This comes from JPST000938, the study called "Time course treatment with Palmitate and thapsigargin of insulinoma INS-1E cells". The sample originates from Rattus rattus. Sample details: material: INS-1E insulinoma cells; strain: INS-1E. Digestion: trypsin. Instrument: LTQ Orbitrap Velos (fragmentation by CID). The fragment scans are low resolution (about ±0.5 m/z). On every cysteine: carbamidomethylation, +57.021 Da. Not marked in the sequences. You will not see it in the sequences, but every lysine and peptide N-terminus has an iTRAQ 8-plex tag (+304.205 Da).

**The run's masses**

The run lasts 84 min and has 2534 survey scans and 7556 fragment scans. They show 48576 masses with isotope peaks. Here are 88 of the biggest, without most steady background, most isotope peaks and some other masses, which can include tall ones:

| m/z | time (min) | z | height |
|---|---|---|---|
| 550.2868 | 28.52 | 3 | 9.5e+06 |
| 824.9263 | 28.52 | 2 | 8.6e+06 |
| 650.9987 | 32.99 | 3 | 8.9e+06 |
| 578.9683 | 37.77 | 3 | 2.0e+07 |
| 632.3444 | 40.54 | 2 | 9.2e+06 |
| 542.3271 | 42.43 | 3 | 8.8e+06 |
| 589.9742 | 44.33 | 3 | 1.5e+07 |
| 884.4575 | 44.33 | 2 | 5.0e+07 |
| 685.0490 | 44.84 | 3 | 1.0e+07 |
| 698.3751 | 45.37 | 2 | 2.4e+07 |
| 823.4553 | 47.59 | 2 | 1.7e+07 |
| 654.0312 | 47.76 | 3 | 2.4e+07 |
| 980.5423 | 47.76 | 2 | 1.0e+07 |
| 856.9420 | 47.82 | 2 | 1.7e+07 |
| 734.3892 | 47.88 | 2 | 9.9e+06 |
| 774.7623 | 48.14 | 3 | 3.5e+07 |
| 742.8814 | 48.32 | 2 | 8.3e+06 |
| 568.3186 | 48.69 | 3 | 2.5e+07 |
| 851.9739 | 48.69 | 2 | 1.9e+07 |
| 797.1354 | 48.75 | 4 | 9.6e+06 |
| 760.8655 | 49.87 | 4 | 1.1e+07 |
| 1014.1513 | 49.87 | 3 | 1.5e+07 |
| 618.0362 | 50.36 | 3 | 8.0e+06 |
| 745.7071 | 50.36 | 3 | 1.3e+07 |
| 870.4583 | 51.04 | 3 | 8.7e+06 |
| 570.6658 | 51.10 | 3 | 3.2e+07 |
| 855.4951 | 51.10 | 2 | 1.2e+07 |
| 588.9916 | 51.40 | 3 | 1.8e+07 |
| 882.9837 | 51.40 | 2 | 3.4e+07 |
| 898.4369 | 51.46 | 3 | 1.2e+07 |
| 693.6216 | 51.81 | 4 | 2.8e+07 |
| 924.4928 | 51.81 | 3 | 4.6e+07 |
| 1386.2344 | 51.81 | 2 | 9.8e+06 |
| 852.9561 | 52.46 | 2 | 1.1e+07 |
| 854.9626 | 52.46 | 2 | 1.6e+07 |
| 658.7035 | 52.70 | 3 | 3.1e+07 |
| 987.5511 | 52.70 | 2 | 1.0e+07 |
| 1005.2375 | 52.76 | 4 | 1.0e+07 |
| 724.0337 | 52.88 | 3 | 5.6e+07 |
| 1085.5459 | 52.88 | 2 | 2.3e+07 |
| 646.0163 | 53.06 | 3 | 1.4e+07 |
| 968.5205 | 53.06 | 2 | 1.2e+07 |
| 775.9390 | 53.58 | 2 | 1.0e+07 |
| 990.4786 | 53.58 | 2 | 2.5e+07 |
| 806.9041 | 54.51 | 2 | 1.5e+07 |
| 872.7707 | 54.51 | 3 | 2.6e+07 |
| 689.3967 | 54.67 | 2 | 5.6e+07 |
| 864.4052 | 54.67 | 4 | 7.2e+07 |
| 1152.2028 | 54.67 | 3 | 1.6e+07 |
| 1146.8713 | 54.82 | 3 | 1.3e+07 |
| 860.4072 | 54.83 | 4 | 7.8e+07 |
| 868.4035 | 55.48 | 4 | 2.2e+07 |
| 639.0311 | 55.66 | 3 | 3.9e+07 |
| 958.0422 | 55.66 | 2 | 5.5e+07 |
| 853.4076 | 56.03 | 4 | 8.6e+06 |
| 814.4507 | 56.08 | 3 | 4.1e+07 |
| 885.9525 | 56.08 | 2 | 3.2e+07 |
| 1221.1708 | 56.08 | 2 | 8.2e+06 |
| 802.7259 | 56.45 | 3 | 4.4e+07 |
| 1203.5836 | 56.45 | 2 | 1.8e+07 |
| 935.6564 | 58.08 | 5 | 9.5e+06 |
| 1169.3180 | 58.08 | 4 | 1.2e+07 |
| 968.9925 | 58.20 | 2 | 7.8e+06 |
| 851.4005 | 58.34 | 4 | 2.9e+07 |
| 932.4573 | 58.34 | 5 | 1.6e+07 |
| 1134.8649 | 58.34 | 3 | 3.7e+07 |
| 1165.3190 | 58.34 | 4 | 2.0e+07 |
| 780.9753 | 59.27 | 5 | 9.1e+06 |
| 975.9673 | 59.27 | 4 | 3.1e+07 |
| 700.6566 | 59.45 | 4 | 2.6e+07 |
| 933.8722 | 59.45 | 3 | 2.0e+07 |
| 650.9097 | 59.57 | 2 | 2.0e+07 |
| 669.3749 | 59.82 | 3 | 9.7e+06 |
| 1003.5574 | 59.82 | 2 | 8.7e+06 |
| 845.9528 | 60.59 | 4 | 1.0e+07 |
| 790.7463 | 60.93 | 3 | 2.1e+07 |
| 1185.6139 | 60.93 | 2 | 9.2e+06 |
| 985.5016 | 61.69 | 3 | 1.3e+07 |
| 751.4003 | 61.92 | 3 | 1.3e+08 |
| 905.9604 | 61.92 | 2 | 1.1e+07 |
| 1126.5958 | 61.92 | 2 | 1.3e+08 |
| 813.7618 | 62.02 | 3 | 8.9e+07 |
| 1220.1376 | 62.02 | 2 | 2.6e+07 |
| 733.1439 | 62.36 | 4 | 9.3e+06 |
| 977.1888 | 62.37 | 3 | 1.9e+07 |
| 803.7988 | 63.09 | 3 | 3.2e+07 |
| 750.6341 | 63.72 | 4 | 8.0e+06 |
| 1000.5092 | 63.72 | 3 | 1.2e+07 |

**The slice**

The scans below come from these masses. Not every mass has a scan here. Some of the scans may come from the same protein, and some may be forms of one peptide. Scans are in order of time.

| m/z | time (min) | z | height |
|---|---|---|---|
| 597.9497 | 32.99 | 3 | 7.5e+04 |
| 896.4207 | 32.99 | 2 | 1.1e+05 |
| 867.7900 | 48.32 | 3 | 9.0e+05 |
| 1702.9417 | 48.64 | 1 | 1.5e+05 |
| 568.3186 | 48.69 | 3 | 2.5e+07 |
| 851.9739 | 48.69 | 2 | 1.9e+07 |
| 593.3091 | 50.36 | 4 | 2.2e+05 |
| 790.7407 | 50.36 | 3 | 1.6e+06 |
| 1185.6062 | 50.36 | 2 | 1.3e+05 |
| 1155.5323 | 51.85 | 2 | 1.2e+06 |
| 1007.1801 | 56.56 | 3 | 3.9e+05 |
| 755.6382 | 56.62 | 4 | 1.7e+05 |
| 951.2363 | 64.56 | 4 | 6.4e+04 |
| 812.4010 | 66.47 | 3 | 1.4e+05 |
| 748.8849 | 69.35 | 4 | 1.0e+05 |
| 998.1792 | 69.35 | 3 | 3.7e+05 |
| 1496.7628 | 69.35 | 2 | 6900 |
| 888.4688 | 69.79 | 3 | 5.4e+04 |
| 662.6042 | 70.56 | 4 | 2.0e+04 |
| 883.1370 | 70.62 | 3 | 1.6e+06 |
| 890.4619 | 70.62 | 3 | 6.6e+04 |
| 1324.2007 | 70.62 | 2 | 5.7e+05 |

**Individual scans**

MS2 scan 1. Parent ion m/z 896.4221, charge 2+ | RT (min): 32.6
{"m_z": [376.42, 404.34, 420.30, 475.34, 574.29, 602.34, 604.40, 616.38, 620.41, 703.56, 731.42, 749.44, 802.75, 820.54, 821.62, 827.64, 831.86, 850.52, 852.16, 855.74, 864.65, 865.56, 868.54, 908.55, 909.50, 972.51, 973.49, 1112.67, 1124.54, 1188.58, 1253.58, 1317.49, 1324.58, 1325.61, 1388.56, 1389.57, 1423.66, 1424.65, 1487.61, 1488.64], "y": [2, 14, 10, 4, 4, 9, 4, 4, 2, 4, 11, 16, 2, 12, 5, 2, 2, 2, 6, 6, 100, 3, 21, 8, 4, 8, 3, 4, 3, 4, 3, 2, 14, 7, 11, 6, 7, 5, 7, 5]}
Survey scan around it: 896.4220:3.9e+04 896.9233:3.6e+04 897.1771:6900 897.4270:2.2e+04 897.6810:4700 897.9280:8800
First choice: VAETDYEM[Oxidation]ETQR (0.90)
Protein: Neurofibromin 1 (Nf1, A0A0G2JWL3, Rattus norvegicus)
Marked peaks: y7 (972.51); y9 (1188.58); y10 (1317.49); y11 (1388.56); b2 (475.34); b3 (604.40); b5 (820.54); b7 (1112.67); a1 (376.42); y3 or b1 (404.34); b5 iso1 (821.62); y7 iso1 (973.49); y11 iso1 (1389.57)

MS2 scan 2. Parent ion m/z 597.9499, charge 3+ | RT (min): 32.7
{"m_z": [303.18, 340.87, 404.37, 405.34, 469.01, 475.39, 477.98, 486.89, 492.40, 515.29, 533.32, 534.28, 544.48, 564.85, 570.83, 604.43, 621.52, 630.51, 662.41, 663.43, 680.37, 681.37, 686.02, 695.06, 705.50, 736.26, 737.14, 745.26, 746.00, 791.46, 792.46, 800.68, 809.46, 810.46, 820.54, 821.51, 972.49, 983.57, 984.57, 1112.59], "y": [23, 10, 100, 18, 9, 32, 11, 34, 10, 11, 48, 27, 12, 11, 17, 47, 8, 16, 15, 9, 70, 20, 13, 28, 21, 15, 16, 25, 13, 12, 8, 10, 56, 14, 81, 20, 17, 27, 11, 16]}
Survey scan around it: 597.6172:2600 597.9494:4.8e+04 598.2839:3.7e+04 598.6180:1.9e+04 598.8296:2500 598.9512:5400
The same neutral mass as scan 1, in a different charge state and at about the same time. Shared peaks include scan 1's b2, b3, b5, b7 and y7.
First choice: VAETDYEM[Oxidation]ETQR (0.99)
Protein: Neurofibromin 1 (Nf1, A0A0G2JWL3, Rattus norvegicus)
Marked peaks: y2 (303.18); y4 (533.32); y5 (680.37); y5^2 (340.87); y7 (972.49); y7^2 (486.89); y8^2 (544.48); b2 (475.39); b3 (604.43); b4 (705.50); b5 (820.54); b6 (983.57); b6^2 (492.40); b7 (1112.59); b8^2 (630.51); b10^2 (745.26); y4-H2O (515.29); y5-H2O (662.41); b8-H2O^2 (621.52); b1 or y3 (404.37); b9-H2O^2 or y11-H2O^2 (686.02); b9^2 or y11^2 (695.06); y6 or b11^2 (809.46); y5 iso1 (681.37); b5 iso1 (821.51); b6 iso1 (984.57)

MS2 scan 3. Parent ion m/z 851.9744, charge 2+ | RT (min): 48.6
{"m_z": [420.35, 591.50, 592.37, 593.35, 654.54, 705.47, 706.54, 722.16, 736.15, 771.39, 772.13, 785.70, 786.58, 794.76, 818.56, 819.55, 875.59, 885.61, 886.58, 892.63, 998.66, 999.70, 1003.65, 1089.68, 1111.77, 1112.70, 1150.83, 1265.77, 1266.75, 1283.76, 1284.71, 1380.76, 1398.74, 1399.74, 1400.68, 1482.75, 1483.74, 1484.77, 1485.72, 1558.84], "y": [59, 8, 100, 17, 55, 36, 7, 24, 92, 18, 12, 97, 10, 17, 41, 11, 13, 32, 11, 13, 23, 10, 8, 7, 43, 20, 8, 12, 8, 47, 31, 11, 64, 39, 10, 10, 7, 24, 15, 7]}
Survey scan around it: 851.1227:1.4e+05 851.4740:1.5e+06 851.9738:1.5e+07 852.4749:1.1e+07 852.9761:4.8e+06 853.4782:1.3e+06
First choice: DGDILGKYVD (0.99)
Protein: 10 kDa heat shock protein, mitochondrial (Hspe1, P26772, Rattus norvegicus)
Marked peaks: y5 (885.61); y6 (998.66); y7 (1111.77); y9 (1283.76); b1 (420.35); b3 (592.37); b4 (705.47); b5 (818.56); b6 (875.59); b7^2 (654.54); b8^2 (736.15); b9^2 (785.70); y9-H2O (1265.77); b3 iso1 (593.35); b4 iso1 (706.54); b5 iso1 (819.55); y5 iso1 (886.58); y6 iso1 (999.70); y7 iso1 (1112.70); y9 iso1 (1284.71)

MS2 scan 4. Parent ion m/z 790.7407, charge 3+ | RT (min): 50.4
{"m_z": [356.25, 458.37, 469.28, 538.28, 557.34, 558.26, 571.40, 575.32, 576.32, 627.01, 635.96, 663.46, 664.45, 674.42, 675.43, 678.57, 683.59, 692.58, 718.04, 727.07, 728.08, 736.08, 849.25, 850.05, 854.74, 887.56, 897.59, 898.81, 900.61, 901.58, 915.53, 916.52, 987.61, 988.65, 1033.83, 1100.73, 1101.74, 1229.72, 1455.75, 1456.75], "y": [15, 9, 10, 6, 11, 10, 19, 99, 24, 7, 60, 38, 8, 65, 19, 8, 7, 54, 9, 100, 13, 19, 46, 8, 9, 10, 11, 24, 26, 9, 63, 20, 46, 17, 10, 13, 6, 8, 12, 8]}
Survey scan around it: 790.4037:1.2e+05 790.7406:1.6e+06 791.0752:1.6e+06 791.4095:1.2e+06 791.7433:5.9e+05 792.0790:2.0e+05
First choice: SGVDDHPEELSLLVPTSDR (0.90)
Protein: Dysbindin domain-containing protein 2 (Dbndd2, A0ABK0LCG8, Rattus norvegicus)
Marked peaks: y5 (575.32); y6 (674.42); y8 (900.61); y9 (987.61); y10 (1100.73); y11 (1229.72); y13 (1455.75); y15^2 (854.74); b4 (663.46); b6 (915.53); b6^2 (458.37); b8^2 (571.40); b9^2 (635.96); b10^2 (692.58); b11^2 (736.08); b13^2 (849.25); b14^2 (898.81); y5-H2O (557.34); b6-H2O (897.59); b9-H2O^2 (627.01); b10-H2O^2 (683.59); b11-H2O^2 (727.07); a6 (887.56); y5 iso1 (576.32); b4 iso1 (664.45); y6 iso1 (675.43); y8 iso1 (901.58); b6 iso1 (916.52); y9 iso1 (988.65); y10 iso1 (1101.74); y13 iso1 (1456.75)

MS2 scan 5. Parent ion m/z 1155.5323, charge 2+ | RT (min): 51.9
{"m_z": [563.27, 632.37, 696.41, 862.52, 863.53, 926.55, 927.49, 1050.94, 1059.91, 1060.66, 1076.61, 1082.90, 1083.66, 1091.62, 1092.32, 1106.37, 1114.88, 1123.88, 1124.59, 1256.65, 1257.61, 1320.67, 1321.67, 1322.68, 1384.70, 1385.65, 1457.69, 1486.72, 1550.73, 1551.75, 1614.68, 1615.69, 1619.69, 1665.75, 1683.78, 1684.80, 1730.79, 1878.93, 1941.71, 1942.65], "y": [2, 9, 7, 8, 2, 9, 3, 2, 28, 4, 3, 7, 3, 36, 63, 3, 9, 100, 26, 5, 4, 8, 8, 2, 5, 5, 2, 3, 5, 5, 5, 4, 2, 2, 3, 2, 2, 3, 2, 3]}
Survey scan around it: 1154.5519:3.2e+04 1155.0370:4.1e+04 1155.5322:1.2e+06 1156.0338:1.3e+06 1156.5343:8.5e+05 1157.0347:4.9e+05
First choice: M[Oxidation]EDTEPFSAELLSAM[Dioxidation]MR (0.20); else M[Oxidation]EDTEPFSAELLSAMM[Dioxidation]R (0.20); else anything else (0.60)
Positional isomers that this scan does not fully resolve.
Protein: Guanine nucleotide-binding protein G(o) subunit alpha (Gnao1, P59215, Rattus norvegicus), if the peptide is right
Marked peaks (top candidate): y12 (1384.70); y14 (1614.68); b3 (696.41); b5 (926.55); b8 (1257.61); b10 (1457.69); b12 (1683.78); b2-H2O (563.27); b12-H2O (1665.75); b5 iso1 (927.49); y12 iso1 (1385.65); y14 iso1 (1615.69); b12 iso1 (1684.80)

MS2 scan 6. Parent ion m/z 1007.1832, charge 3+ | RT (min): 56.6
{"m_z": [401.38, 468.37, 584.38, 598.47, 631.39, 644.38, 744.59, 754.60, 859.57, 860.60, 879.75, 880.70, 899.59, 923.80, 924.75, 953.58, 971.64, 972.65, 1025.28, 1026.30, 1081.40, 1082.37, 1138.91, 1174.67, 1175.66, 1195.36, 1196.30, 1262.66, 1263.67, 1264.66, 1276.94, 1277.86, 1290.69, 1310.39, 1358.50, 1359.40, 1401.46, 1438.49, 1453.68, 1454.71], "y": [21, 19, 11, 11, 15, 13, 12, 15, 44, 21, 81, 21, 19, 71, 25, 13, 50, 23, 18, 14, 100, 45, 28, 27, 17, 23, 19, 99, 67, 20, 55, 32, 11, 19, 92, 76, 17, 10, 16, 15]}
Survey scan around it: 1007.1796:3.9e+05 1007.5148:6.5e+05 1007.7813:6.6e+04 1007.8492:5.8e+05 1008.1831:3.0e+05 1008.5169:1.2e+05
First choice: YYLDSLDRIGAADYQPTEQDILR (0.90)
Protein: Guanine nucleotide-binding protein G(o) subunit alpha (Gnao1, P59215, Rattus norvegicus)
Marked peaks: y3 (401.38); y5 (644.38); y8 (971.64); y10 (1262.66); y16^2 (923.80); y19^2 (1081.40); y20^2 (1138.91); y21^2 (1195.36); y22^2 (1276.94); b1 (468.37); b2 (631.39); b3 (744.59); b4 (859.57); b7 (1174.67); b13^2 (879.75); b15^2 (1025.28); b20^2 (1310.39); y8-H2O (953.58); b4 iso1 (860.60); y8 iso1 (972.65); b7 iso1 (1175.66); y10 iso1 (1263.67)

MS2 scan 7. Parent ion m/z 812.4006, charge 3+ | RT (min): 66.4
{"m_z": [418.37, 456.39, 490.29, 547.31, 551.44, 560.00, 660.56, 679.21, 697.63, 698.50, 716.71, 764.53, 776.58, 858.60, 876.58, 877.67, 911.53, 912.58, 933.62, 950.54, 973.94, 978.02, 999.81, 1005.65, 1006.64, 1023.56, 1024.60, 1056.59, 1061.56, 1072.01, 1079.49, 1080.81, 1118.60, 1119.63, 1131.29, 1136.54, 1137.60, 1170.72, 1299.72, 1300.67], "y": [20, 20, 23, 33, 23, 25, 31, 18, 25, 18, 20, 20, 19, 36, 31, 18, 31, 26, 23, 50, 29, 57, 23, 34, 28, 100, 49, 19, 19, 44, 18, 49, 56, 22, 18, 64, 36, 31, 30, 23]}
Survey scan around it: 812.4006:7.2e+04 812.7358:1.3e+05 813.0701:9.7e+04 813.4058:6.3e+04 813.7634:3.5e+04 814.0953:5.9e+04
First choice: IEIESFFEGED[Dehydrated]FSETLTR (0.35); else IEIESFFEGEDFS[Dehydrated]ETLTR (0.25); else IEIESFFEGEDFSE[Dehydrated]TLTR (0.20); else anything else (0.20)
Positional isomers that this scan does not fully resolve.
Protein: Endoplasmic reticulum chaperone BiP (Hspa5, P06761, Rattus norvegicus), if the peptide is right
Marked peaks (top candidate): y4 (490.29); y8 (950.54); y9 (1079.49); y10 (1136.54); b1 (418.37); b2 (547.31); b3 (660.56); b5 (876.58); b6 (1023.56); b7 (1170.72); b8 (1299.72); b9^2 (679.21); b14^2 (973.94); b16^2 (1080.81); b17^2 (1131.29); y9-H2O (1061.56); y10-H2O^2 (560.00); b6-H2O (1005.65); b5 iso1 (877.67); b6-H2O iso1 (1006.64); b6 iso1 (1024.60); y10 iso1 (1137.60); b8 iso1 (1300.67)

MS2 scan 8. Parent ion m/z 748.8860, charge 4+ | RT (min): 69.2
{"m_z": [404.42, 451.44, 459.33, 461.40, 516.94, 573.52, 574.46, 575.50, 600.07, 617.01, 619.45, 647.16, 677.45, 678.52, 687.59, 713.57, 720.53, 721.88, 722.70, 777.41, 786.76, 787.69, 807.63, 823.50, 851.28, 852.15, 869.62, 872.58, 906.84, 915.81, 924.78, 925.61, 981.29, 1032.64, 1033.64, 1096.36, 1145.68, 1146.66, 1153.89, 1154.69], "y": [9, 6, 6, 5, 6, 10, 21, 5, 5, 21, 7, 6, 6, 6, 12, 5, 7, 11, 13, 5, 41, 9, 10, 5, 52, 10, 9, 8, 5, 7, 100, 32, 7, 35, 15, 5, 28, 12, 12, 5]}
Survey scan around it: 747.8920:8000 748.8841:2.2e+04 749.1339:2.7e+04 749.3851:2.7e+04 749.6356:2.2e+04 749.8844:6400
First choice: VGIIDDDIFEEDENFLVHLSNVR (0.99)
Protein: Sodium/calcium exchanger 1 (Slc8a1, Q01728, Rattus norvegicus)
Marked peaks: y10^2 (600.07); y12^2 (721.88); y13^2 (786.76); y14^2 (851.28); y15^2 (924.78); y15^3 (617.01); y16^2 (981.29); y18^2 (1096.36); y19^2 (1153.89); b1 (404.42); b2 (461.40); b3 (574.46); b4 (687.59); b7 (1032.64); b8 (1145.68); b8^2 (573.52); y13-H2O^2 (777.41); b3 iso1 (575.50); b7 iso1 (1033.64); b8 iso1 (1146.66)

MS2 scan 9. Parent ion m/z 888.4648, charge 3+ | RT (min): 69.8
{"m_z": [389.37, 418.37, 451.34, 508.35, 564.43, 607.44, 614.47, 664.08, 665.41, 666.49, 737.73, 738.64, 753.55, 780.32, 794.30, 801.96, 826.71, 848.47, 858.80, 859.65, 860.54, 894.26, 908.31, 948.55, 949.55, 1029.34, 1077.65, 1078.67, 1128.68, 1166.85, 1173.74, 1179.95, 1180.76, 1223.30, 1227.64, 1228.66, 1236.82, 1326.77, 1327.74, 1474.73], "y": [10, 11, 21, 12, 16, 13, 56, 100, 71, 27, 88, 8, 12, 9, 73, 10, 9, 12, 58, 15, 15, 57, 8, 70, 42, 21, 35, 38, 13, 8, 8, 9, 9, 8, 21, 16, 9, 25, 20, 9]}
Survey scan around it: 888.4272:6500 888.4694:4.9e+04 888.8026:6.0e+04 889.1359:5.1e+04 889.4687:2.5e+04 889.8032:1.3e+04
First choice: TAEFVP[Oxidation]YVVFIEAPDFETLR (0.70); else anything else (0.30)
Protein: MAGUK p55 subfamily member 2 (Mpp2, D3ZAA9, Rattus norvegicus), if the peptide is right
Marked peaks: y3 (389.37); y5 (665.41); y6 (780.32); y8 (948.55); y9 (1077.65); b4 (753.55); b7 (1128.68); b8 (1227.64); b8^2 (614.47); b9 (1326.77); b9^2 (664.08); b10^2 (737.73); b11^2 (794.30); b12^2 (858.80); b13^2 (894.26); y7-NH3 (860.54); y10-NH3 (1173.74); b18-H2O^2 (1179.95); y5 iso1 (666.49); y8 iso1 (949.55); b8 iso1 (1228.66); b9 iso1 (1327.74)

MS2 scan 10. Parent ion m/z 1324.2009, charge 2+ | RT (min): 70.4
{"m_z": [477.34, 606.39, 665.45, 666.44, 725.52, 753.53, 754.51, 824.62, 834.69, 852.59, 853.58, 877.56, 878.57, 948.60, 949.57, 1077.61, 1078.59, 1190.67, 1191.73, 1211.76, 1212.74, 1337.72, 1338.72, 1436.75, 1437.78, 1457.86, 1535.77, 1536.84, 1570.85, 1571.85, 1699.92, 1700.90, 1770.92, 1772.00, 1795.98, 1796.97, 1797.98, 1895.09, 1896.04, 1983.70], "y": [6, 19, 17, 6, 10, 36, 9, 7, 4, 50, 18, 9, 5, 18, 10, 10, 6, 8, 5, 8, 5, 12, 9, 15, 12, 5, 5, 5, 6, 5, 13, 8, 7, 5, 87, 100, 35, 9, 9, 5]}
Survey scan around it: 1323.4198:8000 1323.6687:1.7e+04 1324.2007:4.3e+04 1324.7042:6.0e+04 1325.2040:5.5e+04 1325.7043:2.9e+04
First choice: TAEFVPYVVFIEAPDFETLR (0.99)
Protein: MAGUK p55 subfamily member 2 (Mpp2, D3ZAA9, Rattus norvegicus)
Marked peaks: y5 (665.45); y7 (877.56); y8 (948.60); y9 (1077.61); y10 (1190.67); y11 (1337.72); y12 (1436.75); y13 (1535.77); y15 (1795.98); y16 (1895.09); b2 (477.34); b3 (606.39); b4 (753.53); b5 (852.59); b6 (949.57); b8 (1211.76); b10 (1457.86); b11 (1570.85); b12 (1699.92); b13 (1770.92); b5-H2O (834.69); a4 (725.52); a5 (824.62); y5 iso1 (666.44); b4 iso1 (754.51); b5 iso1 (853.58); y7 iso1 (878.57); y9 iso1 (1078.59); y10 iso1 (1191.73); b8 iso1 (1212.74); y11 iso1 (1338.72); y12 iso1 (1437.78); y13 iso1 (1536.84); b11 iso1 (1571.85); b12 iso1 (1700.90); b13 iso1 (1772.00); y15 iso1 (1796.97); y16 iso1 (1896.04)

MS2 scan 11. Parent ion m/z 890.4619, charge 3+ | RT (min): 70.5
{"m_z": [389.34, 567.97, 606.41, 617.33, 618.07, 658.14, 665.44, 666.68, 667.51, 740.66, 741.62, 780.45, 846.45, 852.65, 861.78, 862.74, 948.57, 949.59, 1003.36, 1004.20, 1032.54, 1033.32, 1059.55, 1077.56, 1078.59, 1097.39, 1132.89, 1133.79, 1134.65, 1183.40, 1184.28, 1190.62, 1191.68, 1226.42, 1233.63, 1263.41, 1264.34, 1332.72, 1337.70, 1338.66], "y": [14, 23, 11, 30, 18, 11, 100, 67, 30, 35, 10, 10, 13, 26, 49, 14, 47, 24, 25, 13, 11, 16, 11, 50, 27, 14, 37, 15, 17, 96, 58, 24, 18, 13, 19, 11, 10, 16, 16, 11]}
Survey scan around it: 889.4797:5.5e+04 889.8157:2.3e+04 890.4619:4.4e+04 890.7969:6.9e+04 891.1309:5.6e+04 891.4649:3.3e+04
First choice: unknown

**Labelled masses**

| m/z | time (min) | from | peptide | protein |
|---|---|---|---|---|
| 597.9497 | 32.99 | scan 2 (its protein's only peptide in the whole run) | VAETDYEM[Oxidation]ETQR | Nf1 (rests on one peptide) |
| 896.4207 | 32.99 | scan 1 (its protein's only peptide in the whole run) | VAETDYEM[Oxidation]ETQR | Nf1 (rests on one peptide) |
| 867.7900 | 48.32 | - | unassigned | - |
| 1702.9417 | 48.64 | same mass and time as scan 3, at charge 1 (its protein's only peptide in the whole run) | DGDILGKYVD | Hspe1 (rests on one peptide) |
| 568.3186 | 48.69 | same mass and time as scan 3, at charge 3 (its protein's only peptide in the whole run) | DGDILGKYVD | Hspe1 (rests on one peptide) |
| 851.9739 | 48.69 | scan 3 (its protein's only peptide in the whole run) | DGDILGKYVD | Hspe1 (rests on one peptide) |
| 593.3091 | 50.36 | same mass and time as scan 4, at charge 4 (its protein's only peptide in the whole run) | SGVDDHPEELSLLVPTSDR | Dbndd2 (rests on one peptide) |
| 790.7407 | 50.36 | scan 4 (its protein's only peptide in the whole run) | SGVDDHPEELSLLVPTSDR | Dbndd2 (rests on one peptide) |
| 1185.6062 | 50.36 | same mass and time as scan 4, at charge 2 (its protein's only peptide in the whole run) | SGVDDHPEELSLLVPTSDR | Dbndd2 (rests on one peptide) |
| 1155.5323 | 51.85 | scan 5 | M[Oxidation]EDTEPFSAELLSAM[Dioxidation]MR (only a guess) | Gnao1, if the peptide is right |
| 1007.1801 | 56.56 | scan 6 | YYLDSLDRIGAADYQPTEQDILR | Gnao1 |
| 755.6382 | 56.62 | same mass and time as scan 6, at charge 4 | YYLDSLDRIGAADYQPTEQDILR | Gnao1 |
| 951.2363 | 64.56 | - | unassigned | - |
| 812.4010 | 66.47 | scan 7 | IEIESFFEGED[Dehydrated]FSETLTR (only a guess) | Hspa5, if the peptide is right |
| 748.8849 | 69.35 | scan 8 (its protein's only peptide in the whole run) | VGIIDDDIFEEDENFLVHLSNVR | Slc8a1 (rests on one peptide) |
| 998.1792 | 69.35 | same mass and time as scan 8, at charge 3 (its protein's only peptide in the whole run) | VGIIDDDIFEEDENFLVHLSNVR | Slc8a1 (rests on one peptide) |
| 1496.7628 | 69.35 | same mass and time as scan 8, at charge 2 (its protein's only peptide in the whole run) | VGIIDDDIFEEDENFLVHLSNVR | Slc8a1 (rests on one peptide) |
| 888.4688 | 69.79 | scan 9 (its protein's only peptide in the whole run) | TAEFVP[Oxidation]YVVFIEAPDFETLR (uncertain) | Mpp2, if the peptide is right (rests on one peptide) |
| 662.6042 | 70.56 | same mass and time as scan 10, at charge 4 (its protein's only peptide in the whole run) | TAEFVPYVVFIEAPDFETLR | Mpp2 (rests on one peptide) |
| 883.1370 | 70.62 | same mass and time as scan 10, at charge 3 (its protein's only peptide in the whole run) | TAEFVPYVVFIEAPDFETLR | Mpp2 (rests on one peptide) |
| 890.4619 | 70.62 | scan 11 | unassigned | - |
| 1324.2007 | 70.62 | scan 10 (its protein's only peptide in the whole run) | TAEFVPYVVFIEAPDFETLR | Mpp2 (rests on one peptide) |